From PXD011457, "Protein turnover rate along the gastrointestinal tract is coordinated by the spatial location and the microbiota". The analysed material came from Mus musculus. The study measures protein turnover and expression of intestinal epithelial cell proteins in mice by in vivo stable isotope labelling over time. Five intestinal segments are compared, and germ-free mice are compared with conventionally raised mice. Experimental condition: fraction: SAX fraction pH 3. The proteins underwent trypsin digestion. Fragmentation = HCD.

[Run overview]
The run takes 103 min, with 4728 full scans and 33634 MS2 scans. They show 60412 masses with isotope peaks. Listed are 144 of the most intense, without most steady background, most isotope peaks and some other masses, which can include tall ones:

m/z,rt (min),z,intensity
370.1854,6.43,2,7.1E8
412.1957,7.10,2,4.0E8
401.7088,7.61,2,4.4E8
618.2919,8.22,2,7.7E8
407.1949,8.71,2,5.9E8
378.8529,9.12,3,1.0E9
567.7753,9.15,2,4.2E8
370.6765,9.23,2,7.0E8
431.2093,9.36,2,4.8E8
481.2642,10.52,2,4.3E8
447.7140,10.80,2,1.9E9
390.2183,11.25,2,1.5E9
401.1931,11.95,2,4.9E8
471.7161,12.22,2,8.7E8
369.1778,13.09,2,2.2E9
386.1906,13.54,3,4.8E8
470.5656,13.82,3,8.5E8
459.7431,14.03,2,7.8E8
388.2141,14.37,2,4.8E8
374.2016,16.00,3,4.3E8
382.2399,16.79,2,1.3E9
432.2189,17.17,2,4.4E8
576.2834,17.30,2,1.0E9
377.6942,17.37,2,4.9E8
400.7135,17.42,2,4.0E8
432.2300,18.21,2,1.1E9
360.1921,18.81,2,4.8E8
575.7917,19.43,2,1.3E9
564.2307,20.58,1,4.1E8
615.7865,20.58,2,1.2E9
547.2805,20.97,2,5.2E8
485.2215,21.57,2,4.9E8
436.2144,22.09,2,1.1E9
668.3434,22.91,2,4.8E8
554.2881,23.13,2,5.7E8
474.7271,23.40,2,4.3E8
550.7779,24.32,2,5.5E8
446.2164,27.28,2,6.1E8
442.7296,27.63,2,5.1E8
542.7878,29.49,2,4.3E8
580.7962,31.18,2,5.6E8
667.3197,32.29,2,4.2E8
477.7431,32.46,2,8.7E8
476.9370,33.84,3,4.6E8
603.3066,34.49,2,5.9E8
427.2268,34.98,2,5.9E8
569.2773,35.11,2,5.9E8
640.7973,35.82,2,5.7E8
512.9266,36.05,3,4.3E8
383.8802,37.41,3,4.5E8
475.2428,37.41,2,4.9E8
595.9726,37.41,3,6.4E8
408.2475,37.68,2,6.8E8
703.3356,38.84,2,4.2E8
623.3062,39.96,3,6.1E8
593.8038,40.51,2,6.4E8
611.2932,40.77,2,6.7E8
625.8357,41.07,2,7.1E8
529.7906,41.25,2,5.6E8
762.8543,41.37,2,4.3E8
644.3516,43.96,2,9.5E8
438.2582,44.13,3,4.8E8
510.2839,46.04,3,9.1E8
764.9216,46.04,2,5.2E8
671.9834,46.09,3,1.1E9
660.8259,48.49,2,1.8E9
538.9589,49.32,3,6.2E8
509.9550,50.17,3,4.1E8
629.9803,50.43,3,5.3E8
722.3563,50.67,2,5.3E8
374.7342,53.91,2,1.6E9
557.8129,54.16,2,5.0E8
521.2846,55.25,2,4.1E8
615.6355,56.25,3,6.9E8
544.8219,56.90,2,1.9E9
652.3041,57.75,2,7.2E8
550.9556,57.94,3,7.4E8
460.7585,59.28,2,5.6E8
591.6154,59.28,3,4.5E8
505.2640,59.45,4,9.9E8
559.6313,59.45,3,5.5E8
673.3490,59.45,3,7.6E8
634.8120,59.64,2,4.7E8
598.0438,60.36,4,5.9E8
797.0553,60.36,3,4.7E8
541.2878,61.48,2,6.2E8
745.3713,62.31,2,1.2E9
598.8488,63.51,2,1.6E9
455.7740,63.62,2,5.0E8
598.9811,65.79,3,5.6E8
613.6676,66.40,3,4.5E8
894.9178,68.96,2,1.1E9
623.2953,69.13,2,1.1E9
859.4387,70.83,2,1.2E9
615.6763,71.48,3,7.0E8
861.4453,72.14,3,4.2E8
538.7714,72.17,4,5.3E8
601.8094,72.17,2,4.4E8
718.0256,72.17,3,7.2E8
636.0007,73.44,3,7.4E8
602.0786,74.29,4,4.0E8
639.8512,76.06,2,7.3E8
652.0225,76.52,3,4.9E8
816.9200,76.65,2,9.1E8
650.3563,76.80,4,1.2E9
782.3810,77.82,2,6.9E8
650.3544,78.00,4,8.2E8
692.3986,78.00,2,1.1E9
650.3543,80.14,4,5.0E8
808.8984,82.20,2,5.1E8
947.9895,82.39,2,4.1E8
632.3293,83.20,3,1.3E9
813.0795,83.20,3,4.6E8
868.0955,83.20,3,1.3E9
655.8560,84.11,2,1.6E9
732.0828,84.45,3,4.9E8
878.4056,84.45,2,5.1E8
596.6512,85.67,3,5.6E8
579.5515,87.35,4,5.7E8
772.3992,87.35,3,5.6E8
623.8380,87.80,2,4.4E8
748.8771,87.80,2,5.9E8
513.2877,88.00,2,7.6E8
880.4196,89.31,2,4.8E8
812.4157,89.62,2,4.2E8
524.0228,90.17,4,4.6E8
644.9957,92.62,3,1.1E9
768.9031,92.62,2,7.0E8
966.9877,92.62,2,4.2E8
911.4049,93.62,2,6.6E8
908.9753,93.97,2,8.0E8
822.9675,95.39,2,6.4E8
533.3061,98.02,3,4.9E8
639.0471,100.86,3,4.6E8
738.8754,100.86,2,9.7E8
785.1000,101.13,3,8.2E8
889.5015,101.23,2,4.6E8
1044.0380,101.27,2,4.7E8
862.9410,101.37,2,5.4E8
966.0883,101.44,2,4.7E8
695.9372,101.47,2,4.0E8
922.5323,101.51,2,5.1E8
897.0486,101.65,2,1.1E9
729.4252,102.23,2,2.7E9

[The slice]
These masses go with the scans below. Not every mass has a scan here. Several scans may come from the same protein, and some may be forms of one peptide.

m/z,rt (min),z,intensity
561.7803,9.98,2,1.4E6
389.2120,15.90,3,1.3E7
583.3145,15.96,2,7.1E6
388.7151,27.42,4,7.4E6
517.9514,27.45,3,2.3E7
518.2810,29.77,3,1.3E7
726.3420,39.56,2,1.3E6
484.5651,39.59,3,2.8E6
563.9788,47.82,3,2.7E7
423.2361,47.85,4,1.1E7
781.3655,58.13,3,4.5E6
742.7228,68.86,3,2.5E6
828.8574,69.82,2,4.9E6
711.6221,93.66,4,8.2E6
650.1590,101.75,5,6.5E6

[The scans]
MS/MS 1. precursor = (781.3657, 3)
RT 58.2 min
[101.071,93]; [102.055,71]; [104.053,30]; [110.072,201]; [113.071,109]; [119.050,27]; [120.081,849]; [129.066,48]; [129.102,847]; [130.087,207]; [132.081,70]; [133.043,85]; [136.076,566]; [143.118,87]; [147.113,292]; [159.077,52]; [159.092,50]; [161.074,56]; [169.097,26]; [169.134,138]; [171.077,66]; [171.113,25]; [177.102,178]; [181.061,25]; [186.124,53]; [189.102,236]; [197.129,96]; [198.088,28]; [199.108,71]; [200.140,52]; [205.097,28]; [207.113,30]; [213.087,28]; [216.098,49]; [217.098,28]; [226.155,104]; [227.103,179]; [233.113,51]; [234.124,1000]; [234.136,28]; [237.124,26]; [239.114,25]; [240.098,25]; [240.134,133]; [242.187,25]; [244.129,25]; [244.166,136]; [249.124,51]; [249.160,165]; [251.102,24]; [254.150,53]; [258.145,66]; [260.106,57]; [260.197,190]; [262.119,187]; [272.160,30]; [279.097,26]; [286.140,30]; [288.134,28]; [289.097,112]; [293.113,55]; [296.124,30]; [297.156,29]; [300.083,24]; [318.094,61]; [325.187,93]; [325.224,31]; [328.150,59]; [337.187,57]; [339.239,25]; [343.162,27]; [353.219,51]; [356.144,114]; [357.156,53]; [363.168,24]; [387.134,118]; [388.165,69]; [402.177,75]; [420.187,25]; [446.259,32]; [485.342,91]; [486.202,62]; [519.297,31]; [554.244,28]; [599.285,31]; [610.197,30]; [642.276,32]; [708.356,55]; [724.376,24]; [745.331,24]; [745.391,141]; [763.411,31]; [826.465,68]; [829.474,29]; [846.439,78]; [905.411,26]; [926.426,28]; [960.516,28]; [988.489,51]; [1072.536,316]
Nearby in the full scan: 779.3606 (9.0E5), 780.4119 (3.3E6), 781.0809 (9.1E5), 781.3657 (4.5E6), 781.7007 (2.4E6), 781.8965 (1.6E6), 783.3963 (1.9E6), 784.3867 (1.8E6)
Top hit: (cam)-GFTGIDSDYEKPETPEC(cam)VLK [70%]
Peaks accounted for: Imm-E = 102.055 | Imm-F = 120.081 | y1-H2O+ = 129.102 | y1-NH3+ = 130.087 | Imm-C(cam) = 133.043 | Imm-Y = 136.076 | internal GI-CO = 143.118 | y1+ = 147.113 | internal TG = 159.077 | internal GI = 171.113 | internal TP = 199.108 | internal KP = 226.155 | internal PE = 227.103 | a2+ = 234.124 | internal EK-H2O = 240.134 | y2-H2O+ = 242.187 | internal FT = 249.124 | internal DY-CO = 251.102 | internal TGI-H2O = 254.150 | internal EK = 258.145 | internal C(cam)V = 260.106 | y2+ = 260.197 | b2+ = 262.119 | internal TGI = 272.160 | internal DY = 279.097 | internal GID = 286.140 | internal YE = 293.113 | internal DSD-H2O = 300.083 | internal DSD = 318.094 | internal PET = 328.150 | b3+ = 363.168 | internal PEC(cam) = 387.134 | b4-H2O+ = 402.177 | b4+ = 420.187 | internal PEC(cam)V = 486.202 | y4+ = 519.297 | internal PETPE = 554.244 | internal PEC(cam)VL = 599.285 | y6+ = 745.391 | y7+ = 846.439 | y15++ = 905.411 | y9+ = 1072.536

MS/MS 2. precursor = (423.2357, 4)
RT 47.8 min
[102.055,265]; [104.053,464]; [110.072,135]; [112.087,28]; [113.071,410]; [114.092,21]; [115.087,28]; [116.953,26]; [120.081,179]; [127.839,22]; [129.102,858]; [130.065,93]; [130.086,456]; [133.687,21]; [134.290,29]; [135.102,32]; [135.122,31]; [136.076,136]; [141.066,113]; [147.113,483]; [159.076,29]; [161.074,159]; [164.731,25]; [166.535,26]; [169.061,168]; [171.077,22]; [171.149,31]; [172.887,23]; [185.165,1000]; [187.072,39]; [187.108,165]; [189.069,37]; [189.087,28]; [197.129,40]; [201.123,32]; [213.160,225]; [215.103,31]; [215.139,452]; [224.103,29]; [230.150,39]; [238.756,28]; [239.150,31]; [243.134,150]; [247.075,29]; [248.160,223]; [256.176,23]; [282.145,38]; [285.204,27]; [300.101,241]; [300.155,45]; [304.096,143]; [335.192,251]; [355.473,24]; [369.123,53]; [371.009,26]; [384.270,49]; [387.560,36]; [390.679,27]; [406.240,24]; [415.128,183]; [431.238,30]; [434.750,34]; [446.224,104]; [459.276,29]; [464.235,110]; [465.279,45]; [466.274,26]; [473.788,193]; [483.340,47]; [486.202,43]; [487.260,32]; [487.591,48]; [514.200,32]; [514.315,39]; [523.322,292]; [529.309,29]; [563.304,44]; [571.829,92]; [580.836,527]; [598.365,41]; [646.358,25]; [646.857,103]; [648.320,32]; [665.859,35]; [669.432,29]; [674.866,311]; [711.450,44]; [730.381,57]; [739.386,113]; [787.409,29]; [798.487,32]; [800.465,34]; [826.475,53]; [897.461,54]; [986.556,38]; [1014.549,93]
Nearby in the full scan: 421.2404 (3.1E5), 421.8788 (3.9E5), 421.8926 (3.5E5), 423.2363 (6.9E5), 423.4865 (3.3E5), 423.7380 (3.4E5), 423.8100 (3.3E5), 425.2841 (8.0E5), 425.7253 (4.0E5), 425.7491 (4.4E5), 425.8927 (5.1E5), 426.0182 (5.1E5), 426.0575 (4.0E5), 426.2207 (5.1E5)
Top hit: VLEGMDVVRKVESTK [99%]
Peaks accounted for: Imm-E = 102.055 | Imm-M = 104.053 | Imm-R-NH3 = 112.087 | y1-H2O+ = 129.102 | y1-NH3+ = 130.086 | y1+ = 147.113 | internal EG-CO = 159.076 | internal GM-CO = 161.074 | internal EG-H2O = 169.061 | internal ST-H2O = 171.077 | a2+ = 185.165 | internal EG = 187.072 | internal DV-CO = 187.108 | internal GM = 189.069 | internal ST = 189.087 | b2+ = 213.160 | internal DV = 215.103 | internal LE-CO = 215.139 | y2-H2O+ = 230.150 | internal LE = 243.134 | internal MD = 247.075 | y2+ = 248.160 | internal VR = 256.176 | internal LEG-H2O = 282.145 | internal RK = 285.204 | internal LEG = 300.155 | internal GMD = 304.096 | y3+ = 335.192 | internal VRK = 384.270 | y10+++ = 387.560 | y11+++ = 431.238 | y4-H2O+ = 446.224 | y4+ = 464.235 | y8-NH3++ = 465.279 | y8++ = 473.788 | internal VVRK = 483.340 | y9-H2O++ = 514.315 | y9++ = 523.322 | y5+ = 563.304 | y10-H2O++ = 571.829 | y10++ = 580.836 | y11++ = 646.358 | y12-H2O++ = 665.859 | y12++ = 674.866 | y13-H2O++ = 730.381 | y13++ = 739.386

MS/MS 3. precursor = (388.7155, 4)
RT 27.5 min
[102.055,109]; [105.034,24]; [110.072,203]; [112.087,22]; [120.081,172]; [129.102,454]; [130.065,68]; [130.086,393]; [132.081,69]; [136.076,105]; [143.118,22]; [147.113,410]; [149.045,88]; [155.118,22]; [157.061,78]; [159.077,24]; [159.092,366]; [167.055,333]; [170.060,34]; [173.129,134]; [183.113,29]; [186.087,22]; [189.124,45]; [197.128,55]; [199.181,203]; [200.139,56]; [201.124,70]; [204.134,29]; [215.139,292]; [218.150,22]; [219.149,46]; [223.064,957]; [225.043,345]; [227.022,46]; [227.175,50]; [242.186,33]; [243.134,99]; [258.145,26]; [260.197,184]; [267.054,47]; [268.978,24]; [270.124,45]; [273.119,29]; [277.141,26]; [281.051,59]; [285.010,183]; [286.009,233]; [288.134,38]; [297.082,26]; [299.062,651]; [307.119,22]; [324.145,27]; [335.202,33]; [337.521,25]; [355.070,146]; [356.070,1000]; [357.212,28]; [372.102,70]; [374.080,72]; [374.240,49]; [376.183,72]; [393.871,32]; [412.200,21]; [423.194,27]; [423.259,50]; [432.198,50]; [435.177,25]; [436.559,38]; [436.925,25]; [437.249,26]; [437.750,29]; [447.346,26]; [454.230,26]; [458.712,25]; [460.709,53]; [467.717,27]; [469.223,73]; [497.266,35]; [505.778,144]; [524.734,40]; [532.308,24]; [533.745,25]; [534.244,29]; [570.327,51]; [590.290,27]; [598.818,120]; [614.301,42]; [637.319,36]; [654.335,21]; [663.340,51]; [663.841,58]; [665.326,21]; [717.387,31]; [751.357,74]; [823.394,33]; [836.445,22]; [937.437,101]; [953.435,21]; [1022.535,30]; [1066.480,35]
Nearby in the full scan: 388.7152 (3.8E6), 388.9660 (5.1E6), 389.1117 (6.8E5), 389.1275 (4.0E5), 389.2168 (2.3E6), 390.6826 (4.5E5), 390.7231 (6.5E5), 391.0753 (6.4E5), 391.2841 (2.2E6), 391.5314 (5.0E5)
Top hit: LLEWHRANSANLK [99%]
Peaks accounted for: Imm-E = 102.055 | Imm-H = 110.072 | Imm-R-NH3 = 112.087 | y1-H2O+ = 129.102 | y1-NH3+ = 130.086 | y1+ = 147.113 | Imm-W = 159.092 | a2+ = 199.181 | b2+ = 227.175 | y2-H2O+ = 242.186 | y5-NH3++ = 258.145 | y2+ = 260.197 | internal ANS = 273.119 | y9+++ = 337.521 | y3-NH3+ = 357.212 | y3+ = 374.240 | y8++ = 437.249 | y9-NH3++ = 497.266 | y9++ = 505.778 | y5+ = 532.308 | y10++ = 598.818 | y11-H2O++ = 654.335 | y11++ = 663.340 | y11++ isotope = 663.841 | y7+ = 717.387

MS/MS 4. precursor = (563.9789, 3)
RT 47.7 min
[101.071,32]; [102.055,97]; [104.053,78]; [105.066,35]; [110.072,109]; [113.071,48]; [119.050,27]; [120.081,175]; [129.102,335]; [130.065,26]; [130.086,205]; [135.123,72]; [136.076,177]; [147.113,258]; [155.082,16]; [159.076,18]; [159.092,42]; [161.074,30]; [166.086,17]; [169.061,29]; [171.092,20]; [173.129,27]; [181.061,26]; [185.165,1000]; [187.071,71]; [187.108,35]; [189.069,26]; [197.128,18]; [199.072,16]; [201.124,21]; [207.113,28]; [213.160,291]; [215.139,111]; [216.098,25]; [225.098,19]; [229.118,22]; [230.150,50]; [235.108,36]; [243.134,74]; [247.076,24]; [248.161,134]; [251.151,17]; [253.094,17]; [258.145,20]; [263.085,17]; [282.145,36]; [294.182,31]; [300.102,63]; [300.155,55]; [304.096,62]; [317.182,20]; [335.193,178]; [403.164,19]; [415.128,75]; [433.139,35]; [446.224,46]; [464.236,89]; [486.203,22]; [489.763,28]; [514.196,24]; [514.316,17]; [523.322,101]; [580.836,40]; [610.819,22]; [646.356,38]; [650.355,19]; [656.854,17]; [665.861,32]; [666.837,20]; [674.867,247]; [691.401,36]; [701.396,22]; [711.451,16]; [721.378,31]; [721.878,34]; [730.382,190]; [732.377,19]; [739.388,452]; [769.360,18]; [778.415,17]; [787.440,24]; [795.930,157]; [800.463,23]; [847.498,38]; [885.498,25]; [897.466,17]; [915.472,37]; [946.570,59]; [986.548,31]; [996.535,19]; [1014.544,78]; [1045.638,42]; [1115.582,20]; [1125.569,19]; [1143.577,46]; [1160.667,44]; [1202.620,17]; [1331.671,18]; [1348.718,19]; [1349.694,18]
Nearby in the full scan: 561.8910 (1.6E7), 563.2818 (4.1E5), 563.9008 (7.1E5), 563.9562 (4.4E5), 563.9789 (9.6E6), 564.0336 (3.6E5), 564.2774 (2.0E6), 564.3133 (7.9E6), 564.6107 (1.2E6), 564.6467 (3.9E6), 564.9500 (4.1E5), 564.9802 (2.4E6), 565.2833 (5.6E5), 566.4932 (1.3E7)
The same neutral mass as scan 2, in a different charge state and at about the same time. Recurring here: that scan's y2+, y3+, y4+, y9++, y10++, y11++, y12++ and y13++.
Top hit: VLEGMDVVRKVESTK [99%]
Peaks accounted for: Imm-E = 102.055 | Imm-M = 104.053 | y1-H2O+ = 129.102 | y1-NH3+ = 130.086 | y1+ = 147.113 | internal EG-CO = 159.076 | internal GM-CO = 161.074 | internal EG-H2O = 169.061 | a2+ = 185.165 | internal EG = 187.071 | internal GM = 189.069 | internal VE-CO = 201.124 | b2+ = 213.160 | internal LE-CO = 215.139 | internal VE = 229.118 | y2-H2O+ = 230.150 | internal LE = 243.134 | internal MD = 247.076 | y2+ = 248.161 | internal LEG-H2O = 282.145 | internal LEG = 300.155 | internal GMD = 304.096 | y3-H2O+ = 317.182 | y3+ = 335.193 | internal GMDV = 403.164 | internal EGMD = 433.139 | y4-H2O+ = 446.224 | y4+ = 464.236 | y9-H2O++ = 514.316 | y9++ = 523.322 | y10++ = 580.836 | y11++ = 646.356 | y12-H2O++ = 665.861 | y12++ = 674.867 | y6+ = 691.401 | y13-H2O++ = 730.382 | y13++ = 739.388 | y14++ = 795.930 | y7+ = 847.498 | y8+ = 946.570 | y9+ = 1045.638 | y10+ = 1160.667 | y12+ = 1348.718

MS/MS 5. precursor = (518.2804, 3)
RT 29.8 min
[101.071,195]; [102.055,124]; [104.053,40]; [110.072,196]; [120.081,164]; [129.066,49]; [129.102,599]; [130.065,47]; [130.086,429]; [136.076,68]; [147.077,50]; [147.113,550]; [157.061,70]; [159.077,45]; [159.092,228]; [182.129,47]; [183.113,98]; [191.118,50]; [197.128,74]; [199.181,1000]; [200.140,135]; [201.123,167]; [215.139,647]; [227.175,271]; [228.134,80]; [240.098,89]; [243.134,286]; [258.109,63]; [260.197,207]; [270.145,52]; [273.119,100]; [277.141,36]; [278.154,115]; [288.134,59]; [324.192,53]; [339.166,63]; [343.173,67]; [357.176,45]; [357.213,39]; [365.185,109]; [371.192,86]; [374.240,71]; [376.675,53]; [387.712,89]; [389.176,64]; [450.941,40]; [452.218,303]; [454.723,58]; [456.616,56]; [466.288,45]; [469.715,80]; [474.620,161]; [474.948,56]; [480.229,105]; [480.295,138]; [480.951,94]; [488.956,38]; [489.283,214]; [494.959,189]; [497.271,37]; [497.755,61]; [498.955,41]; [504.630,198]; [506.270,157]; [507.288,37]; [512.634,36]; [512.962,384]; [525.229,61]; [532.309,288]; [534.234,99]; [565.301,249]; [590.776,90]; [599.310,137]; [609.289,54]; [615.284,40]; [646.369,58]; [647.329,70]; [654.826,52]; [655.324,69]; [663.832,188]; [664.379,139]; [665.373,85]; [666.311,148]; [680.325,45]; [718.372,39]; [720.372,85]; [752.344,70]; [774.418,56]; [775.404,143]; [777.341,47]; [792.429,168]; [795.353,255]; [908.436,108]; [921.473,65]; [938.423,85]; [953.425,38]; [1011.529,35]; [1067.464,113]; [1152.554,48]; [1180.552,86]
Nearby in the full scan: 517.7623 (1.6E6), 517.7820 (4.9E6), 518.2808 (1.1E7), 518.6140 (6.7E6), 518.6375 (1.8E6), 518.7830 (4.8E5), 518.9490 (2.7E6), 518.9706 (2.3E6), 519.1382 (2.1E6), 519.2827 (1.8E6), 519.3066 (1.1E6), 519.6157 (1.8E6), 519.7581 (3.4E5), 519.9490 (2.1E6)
Relative to scan 3, the neutral mass is about 0.99 Da heavier. Recurring here: scan 3's b2+, y1+, y2+, y3+ and y5+. Moved by the same mass, divided by the ion's charge: scan 3's y7+ to 718.372, y9++ to 506.270, y10++ to 599.310, y11++ to 663.832.
Top hit: LLEWHRAN(deam)SANLK [98%]
Peaks accounted for: Imm-E = 102.055 | Imm-H = 110.072 | y1-H2O+ = 129.102 | y1-NH3+ = 130.086 | y1+ = 147.113 | Imm-W = 159.092 | a2+ = 199.181 | b2+ = 227.175 | y2+ = 260.197 | internal SAN = 273.119 | internal RAN(deam) = 343.173 | y3-NH3+ = 357.213 | y3+ = 374.240 | internal HRAN(deam) = 480.229 | y9-NH3++ = 497.755 | y9++ = 506.270 | y5+ = 532.309 | y10++ = 599.310 | internal EWHR = 609.289 | y11-H2O++ = 654.826 | y11-NH3++ = 655.324 | y11++ = 663.832 | y7+ = 718.372 | y12++ = 720.372 | y9+ = 1011.529

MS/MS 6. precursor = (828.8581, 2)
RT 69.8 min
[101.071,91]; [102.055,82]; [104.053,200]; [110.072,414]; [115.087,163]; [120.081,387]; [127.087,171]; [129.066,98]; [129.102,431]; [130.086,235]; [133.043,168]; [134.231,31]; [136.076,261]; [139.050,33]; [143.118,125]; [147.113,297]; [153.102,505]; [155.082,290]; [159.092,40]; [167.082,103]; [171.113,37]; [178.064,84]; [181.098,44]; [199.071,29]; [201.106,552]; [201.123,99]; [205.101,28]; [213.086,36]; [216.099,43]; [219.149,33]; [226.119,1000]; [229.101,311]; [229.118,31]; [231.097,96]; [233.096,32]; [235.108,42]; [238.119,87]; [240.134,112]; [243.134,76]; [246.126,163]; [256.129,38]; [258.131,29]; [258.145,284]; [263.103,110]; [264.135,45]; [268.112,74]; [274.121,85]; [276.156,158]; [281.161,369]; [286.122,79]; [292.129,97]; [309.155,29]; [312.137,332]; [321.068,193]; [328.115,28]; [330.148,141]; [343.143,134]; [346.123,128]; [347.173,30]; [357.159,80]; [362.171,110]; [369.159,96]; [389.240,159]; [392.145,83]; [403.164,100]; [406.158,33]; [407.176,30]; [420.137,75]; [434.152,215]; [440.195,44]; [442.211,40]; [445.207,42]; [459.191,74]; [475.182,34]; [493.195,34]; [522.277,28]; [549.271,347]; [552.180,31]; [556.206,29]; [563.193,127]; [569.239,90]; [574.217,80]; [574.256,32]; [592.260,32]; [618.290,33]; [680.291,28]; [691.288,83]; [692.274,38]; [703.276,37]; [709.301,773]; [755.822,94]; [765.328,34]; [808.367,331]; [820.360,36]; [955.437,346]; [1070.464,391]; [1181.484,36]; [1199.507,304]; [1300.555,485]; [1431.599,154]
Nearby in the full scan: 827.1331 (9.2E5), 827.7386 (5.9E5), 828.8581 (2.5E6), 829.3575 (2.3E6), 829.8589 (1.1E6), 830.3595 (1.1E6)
Top hit: AGPMTEDFVC(cam)C(cam)LEK [99%]
Peaks accounted for: a2+ = 101.071 | Imm-E = 102.055 | Imm-M = 104.053 | Imm-F = 120.081 | internal GP-CO = 127.087 | b2+ = 129.066 | y1-H2O+ = 129.102 | y1-NH3+ = 130.086 | Imm-C(cam) = 133.043 | y1+ = 147.113 | internal GP = 155.082 | internal PM-CO = 201.106 | internal MT-CO = 205.101 | internal TE-H2O = 213.086 | b3+ = 226.119 | internal PM = 229.101 | internal TE = 231.097 | internal MT = 233.096 | internal DF-CO = 235.108 | internal LE = 243.134 | internal C(cam)L-CO = 246.126 | y2-H2O+ = 258.145 | internal DF = 263.103 | internal C(cam)L = 274.121 | y2+ = 276.156 | internal GPM = 286.122 | internal PMT-H2O = 312.137 | internal C(cam)C(cam) = 321.068 | internal TED-H2O = 328.115 | internal PMT = 330.148 | internal TED = 346.123 | b4+ = 357.159 | internal DFV = 362.171 | y3+ = 389.240 | internal EDF = 392.145 | internal C(cam)LE = 403.164 | internal FVC(cam) = 407.176 | internal VC(cam)C(cam) = 420.137 | internal C(cam)C(cam)L = 434.152 | b5-H2O+ = 440.195 | internal PMTE = 459.191 | internal TEDF = 493.195 | y4+ = 549.271 | internal C(cam)C(cam)LE = 563.193 | b6-H2O+ = 569.239 | internal PMTED = 574.217 | y5-H2O+ = 691.288 | y5-NH3+ = 692.274 | y5+ = 709.301 | y12-H2O++ = 755.822 | y6+ = 808.367 | y7+ = 955.437 | y8+ = 1070.464 | y9+ = 1199.507 | y10+ = 1300.555 | y11+ = 1431.599

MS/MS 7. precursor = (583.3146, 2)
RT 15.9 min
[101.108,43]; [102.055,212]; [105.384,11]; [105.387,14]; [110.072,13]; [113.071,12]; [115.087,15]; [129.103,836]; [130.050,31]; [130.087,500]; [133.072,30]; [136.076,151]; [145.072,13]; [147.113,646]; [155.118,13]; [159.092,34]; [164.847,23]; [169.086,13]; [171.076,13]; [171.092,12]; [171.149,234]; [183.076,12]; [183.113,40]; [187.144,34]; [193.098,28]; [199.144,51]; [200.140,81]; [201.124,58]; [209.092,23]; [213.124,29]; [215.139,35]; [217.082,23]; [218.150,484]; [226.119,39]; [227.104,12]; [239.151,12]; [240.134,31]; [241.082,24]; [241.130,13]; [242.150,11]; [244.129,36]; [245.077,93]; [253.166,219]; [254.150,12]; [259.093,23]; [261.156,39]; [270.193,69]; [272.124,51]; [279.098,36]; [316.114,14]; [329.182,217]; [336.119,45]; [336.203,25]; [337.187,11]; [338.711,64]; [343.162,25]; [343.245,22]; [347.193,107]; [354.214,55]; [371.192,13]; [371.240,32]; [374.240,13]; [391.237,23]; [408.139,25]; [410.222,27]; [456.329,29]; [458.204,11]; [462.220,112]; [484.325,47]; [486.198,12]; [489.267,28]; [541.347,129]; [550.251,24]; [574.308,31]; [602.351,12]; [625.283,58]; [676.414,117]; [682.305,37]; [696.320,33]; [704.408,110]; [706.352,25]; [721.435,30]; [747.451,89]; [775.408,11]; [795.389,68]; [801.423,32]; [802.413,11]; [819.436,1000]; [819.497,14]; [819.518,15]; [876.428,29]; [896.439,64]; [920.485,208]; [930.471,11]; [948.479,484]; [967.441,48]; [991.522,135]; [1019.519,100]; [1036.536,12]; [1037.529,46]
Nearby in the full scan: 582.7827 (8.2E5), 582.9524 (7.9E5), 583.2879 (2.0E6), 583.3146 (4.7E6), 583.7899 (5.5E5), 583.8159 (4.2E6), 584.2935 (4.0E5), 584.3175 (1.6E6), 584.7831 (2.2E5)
Top hit: LRTLGYDEAK [99%]
Peaks accounted for: Imm-K = 101.108 | Imm-E = 102.055 | y1-H2O+ = 129.103 | y1-NH3+ = 130.087 | Imm-Y = 136.076 | y1+ = 147.113 | internal TL-CO = 187.144 | y2-H2O+ = 200.140 | y2-NH3+ = 201.124 | internal TL = 215.139 | internal DE-CO = 217.082 | y2+ = 218.150 | internal DE = 245.077 | b2-NH3+ = 253.166 | b2+ = 270.193 | internal YD = 279.098 | internal DEA = 316.114 | y3-H2O+ = 329.182 | internal GYD = 336.119 | a3+ = 343.245 | y3+ = 347.193 | b3-NH3+ = 354.214 | b3+ = 371.240 | internal YDE = 408.139 | b7++ = 410.222 | a4+ = 456.329 | y4+ = 462.220 | b4+ = 484.325 | b5+ = 541.347 | p-H2O++ = 574.308 | y5+ = 625.283 | a6+ = 676.414 | y6+ = 682.305 | b6+ = 704.408 | y7+ = 795.389 | b7-H2O+ = 801.423 | b7-NH3+ = 802.413 | b7+ = 819.436 | y8+ = 896.439 | a8+ = 920.485 | b8-H2O+ = 930.471 | b8+ = 948.479 | a9+ = 991.522 | b9+ = 1019.519

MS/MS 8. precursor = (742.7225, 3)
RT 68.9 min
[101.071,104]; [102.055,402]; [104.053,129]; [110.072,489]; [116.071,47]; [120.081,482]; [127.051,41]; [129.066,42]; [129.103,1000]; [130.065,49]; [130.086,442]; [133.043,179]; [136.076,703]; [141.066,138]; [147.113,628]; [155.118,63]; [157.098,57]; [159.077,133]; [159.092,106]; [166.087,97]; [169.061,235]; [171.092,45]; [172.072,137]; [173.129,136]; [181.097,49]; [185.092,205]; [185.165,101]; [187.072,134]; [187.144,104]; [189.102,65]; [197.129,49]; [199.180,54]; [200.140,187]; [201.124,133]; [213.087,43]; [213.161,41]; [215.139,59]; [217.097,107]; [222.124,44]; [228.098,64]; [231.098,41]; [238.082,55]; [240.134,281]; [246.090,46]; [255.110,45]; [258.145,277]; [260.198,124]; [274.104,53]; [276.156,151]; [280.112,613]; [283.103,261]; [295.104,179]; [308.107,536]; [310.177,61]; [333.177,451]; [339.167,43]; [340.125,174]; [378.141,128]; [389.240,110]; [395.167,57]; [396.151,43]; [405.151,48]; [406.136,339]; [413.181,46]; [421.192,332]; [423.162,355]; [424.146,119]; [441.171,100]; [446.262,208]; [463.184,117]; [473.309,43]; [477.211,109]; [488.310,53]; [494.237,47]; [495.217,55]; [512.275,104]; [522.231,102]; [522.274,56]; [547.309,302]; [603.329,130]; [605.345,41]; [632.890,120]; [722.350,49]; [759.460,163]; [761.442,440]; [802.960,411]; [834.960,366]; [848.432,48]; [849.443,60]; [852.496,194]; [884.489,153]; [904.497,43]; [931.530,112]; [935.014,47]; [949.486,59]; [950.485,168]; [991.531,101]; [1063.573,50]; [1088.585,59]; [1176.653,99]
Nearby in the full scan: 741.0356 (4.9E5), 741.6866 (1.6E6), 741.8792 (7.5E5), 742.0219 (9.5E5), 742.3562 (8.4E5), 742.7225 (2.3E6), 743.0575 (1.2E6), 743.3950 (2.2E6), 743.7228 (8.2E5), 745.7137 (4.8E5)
Top hit: EGNGTVM(ox)GAEIRHVLVTLGEK [99%]
Peaks accounted for: a1+ = 102.055 | Imm-M = 104.053 | Imm-H = 110.072 | y1-H2O+ = 129.103 | y1-NH3+ = 130.086 | y1+ = 147.113 | a2+ = 159.077 | b2-H2O+ = 169.061 | b2+ = 187.072 | y2-H2O+ = 258.145 | y2+ = 276.156 | b3-H2O+ = 283.103 | y3+ = 333.177 | b4-H2O+ = 340.125 | b5-H2O+ = 441.171 | y4+ = 446.262 | y5+ = 547.309 | y11++ = 632.890 | y7+ = 759.460 | y14++ = 761.442 | y15-CH4SO++ = 802.960 | y15++ = 834.960 | y16-CH4SO++ = 852.496 | y16++ = 884.489 | y17++ = 935.014

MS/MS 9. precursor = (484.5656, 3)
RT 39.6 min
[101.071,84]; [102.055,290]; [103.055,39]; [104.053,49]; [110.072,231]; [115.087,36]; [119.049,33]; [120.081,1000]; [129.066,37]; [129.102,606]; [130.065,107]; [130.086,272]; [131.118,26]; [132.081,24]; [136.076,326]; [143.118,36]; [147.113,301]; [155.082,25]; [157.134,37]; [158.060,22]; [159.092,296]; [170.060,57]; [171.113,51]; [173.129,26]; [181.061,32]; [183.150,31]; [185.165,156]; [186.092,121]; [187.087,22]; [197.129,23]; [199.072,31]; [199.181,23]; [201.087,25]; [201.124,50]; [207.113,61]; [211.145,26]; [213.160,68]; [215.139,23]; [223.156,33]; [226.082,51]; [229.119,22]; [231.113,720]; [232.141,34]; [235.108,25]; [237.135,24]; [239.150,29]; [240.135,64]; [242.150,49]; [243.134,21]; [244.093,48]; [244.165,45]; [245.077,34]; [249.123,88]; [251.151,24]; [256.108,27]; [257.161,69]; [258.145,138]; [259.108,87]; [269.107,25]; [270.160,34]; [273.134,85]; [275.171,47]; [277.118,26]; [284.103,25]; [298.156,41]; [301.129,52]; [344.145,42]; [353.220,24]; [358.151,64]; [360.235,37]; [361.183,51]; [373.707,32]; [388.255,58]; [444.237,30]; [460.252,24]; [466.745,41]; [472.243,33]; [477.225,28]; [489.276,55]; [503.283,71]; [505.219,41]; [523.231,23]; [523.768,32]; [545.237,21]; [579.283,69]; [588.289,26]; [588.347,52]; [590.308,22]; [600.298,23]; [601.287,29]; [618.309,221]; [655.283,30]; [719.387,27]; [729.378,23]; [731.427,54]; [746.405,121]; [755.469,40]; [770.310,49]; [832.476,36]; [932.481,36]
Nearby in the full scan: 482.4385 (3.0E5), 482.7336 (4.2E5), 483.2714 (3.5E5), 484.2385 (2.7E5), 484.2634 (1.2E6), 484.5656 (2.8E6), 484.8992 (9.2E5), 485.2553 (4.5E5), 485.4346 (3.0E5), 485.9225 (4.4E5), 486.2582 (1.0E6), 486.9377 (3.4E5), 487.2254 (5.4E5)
Top hit: EFENWKDDLQK [99%]
Peaks accounted for: Imm-Q = 101.071 | a1+ = 102.055 | Imm-F = 120.081 | y1-H2O+ = 129.102 | y1-NH3+ = 130.086 | y1+ = 147.113 | Imm-W = 159.092 | internal DL-CO = 201.124 | internal EN-H2O = 226.082 | internal DL = 229.119 | internal LQ = 242.150 | internal EN = 244.093 | a2+ = 249.123 | y2-H2O+ = 257.161 | y2-NH3+ = 258.145 | b2-H2O+ = 259.108 | internal NW-CO = 273.134 | y2+ = 275.171 | b2+ = 277.118 | internal NW = 301.129 | internal DDL = 344.145 | y6++ = 373.707 | y3+ = 388.255 | y7++ = 466.745 | internal KDDL = 472.243 | y4+ = 503.283 | y8++ = 523.768 | internal WKDD = 545.237 | y9-H2O++ = 579.283 | y9++ = 588.289 | y5-H2O+ = 600.298 | y5-NH3+ = 601.287 | y5+ = 618.309 | y6-NH3+ = 729.378 | y6+ = 746.405 | y7+ = 932.481

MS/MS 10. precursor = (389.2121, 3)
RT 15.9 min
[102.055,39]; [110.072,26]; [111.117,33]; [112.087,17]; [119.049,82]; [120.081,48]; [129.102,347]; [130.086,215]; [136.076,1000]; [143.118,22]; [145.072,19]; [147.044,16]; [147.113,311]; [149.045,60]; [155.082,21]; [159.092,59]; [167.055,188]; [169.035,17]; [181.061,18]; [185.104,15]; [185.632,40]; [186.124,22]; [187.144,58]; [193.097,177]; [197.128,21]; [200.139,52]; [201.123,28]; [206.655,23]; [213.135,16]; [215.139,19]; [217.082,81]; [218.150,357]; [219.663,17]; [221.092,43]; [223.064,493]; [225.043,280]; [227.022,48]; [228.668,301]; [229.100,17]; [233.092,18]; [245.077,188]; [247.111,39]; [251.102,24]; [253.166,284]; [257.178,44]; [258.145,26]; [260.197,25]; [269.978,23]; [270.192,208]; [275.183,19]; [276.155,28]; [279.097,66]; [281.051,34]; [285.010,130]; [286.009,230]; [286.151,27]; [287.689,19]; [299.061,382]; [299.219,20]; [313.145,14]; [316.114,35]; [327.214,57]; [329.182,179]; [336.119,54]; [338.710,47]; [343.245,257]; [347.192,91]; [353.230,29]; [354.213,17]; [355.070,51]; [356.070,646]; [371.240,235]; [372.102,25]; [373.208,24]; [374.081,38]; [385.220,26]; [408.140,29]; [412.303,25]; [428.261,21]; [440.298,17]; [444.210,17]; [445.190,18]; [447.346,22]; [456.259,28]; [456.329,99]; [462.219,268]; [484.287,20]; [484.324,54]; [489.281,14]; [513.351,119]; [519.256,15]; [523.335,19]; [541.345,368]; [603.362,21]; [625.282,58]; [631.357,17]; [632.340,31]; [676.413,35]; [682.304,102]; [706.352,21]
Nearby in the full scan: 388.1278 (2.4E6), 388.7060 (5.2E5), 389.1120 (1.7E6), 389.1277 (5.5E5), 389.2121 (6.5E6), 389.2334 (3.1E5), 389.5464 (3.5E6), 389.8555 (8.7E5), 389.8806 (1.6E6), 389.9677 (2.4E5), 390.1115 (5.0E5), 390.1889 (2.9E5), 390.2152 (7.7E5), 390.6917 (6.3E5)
The same neutral mass as scan 7, at another charge and at about the same time. Shared peaks include that scan's b4+, b5+, y1+, y2+, y3+, y4+, y5+ and y6+.
Top hit: LRTLGYDEAK [99%]
Peaks accounted for: Imm-E = 102.055 | Imm-R-NH3 = 112.087 | y1-H2O+ = 129.102 | y1-NH3+ = 130.086 | Imm-Y = 136.076 | y1+ = 147.113 | b3++ = 186.124 | internal TL-CO = 187.144 | internal GY-CO = 193.097 | internal TL-H2O = 197.128 | y2-H2O+ = 200.139 | y2-NH3+ = 201.123 | internal TL = 215.139 | internal DE-CO = 217.082 | y2+ = 218.150 | internal GY = 221.092 | internal DE = 245.077 | internal YD-CO = 251.102 | b2-NH3+ = 253.166 | b2+ = 270.192 | internal YD = 279.097 | y5++ = 313.145 | internal DEA = 316.114 | y3-H2O+ = 329.182 | internal GYD = 336.119 | a3+ = 343.245 | y3+ = 347.192 | b3-H2O+ = 353.230 | b3-NH3+ = 354.213 | b3+ = 371.240 | internal YDE = 408.140 | internal RTLG = 428.261 | y4-H2O+ = 444.210 | y4-NH3+ = 445.190 | a4+ = 456.329 | y4+ = 462.219 | b4+ = 484.324 | a5+ = 513.351 | b5-H2O+ = 523.335 | b5+ = 541.345 | y5+ = 625.282 | y6+ = 682.304

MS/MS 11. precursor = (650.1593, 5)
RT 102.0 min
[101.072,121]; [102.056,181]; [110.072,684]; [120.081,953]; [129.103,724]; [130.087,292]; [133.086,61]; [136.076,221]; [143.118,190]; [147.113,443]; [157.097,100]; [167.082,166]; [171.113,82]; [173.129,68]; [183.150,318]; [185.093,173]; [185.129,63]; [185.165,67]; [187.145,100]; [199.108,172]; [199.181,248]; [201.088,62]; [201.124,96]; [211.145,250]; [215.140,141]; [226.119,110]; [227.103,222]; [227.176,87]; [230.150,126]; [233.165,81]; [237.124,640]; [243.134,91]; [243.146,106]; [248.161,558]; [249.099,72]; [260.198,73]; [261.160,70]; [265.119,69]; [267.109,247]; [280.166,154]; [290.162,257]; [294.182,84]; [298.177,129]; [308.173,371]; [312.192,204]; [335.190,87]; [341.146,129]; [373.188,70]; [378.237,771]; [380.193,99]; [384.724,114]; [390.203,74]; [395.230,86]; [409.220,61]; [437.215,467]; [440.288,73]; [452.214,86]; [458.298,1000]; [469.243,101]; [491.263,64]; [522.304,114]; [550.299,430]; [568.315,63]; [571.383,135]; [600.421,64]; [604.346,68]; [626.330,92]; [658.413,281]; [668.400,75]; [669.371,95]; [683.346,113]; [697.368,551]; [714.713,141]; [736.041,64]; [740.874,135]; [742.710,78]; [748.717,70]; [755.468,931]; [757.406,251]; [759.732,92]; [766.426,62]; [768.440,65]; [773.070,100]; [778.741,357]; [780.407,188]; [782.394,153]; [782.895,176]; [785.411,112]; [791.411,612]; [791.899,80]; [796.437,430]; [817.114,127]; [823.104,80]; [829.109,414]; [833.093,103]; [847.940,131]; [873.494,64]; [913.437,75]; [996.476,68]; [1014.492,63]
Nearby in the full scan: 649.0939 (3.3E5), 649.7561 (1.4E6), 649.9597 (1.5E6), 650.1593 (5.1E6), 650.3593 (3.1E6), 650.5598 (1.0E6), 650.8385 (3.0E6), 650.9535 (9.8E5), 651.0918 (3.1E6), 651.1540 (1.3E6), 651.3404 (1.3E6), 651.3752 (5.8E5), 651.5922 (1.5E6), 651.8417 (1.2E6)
Top hit: GIHELFVPENKVDQIRAEAETLPSLPITK isolated at M+2 [90%]
Peaks accounted for: Imm-Q = 101.072 | Imm-E = 102.056 | Imm-H = 110.072 | Imm-F = 120.081 | y1-H2O+ = 129.103 | y1-NH3+ = 130.087 | a2+ = 143.118 | y1+ = 147.113 | internal PS-CO = 157.097 | internal PS-H2O = 167.082 | b2+ = 171.113 | internal SL-CO = 173.129 | internal LP-CO = 183.150 | internal PS = 185.093 | internal TL-CO = 187.145 | internal PE-CO = 199.108 | internal AE = 201.088 | internal SL = 201.124 | internal LP = 211.145 | internal TL = 215.140 | internal PE = 227.103 | y2-H2O+ = 230.150 | internal LF-CO = 233.165 | internal EL = 243.134 | internal NK = 243.146 | y2+ = 248.161 | internal HE-H2O = 249.099 | internal LF = 261.160 | internal HE = 267.109 | internal LPS-H2O = 280.166 | b3-H2O+ = 290.162 | internal TLP-H2O = 294.182 | internal LPS = 298.177 | b3+ = 308.173 | internal TLP = 312.192 | internal PEN = 341.146 | y7++ = 378.237 | internal IHE = 380.193 | internal ELF = 390.203 | internal PSLP = 395.230 | a4+ = 409.220 | b4+ = 437.215 | y4-H2O+ = 440.288 | y4+ = 458.298 | internal PENK = 469.243 | a5+ = 522.304 | b5+ = 550.299 | y5+ = 571.383 | y6+ = 658.413 | a6+ = 669.371 | b6+ = 697.368 | y7+ = 755.468 | a7+ = 768.440 | b7+ = 796.437 | y22+++ = 817.114

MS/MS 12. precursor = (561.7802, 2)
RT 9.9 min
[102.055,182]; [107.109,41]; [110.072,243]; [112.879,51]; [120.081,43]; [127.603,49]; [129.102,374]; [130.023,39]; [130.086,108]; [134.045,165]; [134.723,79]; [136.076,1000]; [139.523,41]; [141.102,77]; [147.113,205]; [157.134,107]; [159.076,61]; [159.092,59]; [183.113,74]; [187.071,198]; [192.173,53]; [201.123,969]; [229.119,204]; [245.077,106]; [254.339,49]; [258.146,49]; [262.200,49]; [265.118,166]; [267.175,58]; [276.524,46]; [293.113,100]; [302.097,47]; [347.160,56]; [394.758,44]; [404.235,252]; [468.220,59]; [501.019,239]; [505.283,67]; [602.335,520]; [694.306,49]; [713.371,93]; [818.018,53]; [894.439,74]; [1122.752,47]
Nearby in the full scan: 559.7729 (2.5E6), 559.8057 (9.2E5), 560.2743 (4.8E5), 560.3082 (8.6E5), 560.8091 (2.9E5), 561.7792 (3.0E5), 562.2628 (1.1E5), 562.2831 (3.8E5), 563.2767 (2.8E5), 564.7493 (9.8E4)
Top hit: DLYEPTHGGK(+6) [99%]
Peaks accounted for: Imm-E = 102.055 | Imm-H = 110.072 | Imm-Y = 136.076 | a2+ = 201.123 | b2+ = 229.119 | internal YE-CO = 265.118 | y3+ = 267.175 | internal YE = 293.113 | y4+ = 404.235 | y5+ = 505.283 | y6+ = 602.335 | y7-H2O+ = 713.371 | y8+ = 894.439

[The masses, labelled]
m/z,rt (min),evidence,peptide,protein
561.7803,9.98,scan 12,DLYEPTHGGK(+6),Papss2
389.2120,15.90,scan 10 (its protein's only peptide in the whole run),LRTLGYDEAK,Espn (rests on one peptide)
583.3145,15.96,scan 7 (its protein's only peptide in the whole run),LRTLGYDEAK,Espn (rests on one peptide)
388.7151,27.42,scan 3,LLEWHRANSANLK,Gpi
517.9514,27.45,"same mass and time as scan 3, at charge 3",LLEWHRANSANLK,Gpi
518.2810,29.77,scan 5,LLEWHRAN(deam)SANLK,Gpi
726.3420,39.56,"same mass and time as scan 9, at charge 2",EFENWKDDLQK,Trim12c
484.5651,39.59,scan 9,EFENWKDDLQK,Trim12c
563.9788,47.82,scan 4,VLEGMDVVRKVESTK,Ppib
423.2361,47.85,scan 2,VLEGMDVVRKVESTK,Ppib
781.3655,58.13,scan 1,(cam)-GFTGIDSDYEKPETPEC(cam)VLK (uncertain),"Papss2, if the peptide is right"
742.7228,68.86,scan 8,EGNGTVM(ox)GAEIRHVLVTLGEK,Myl6
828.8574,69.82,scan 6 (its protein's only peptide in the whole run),AGPMTEDFVC(cam)C(cam)LEK,Kctd14 (rests on one peptide)
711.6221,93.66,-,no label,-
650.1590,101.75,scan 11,GIHELFVPENKVDQIRAEAETLPSLPITK isolated at M+2,Papss2

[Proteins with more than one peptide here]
- Scans 11 and 12: 2 peptides of Bifunctional 3'-phosphoadenosine 5'-phosphosulfate synthase 2 (Papss2, O88428). These scans cover residues 224-252 and 531-540 of its 621 residues. Scan 1 may belong here too.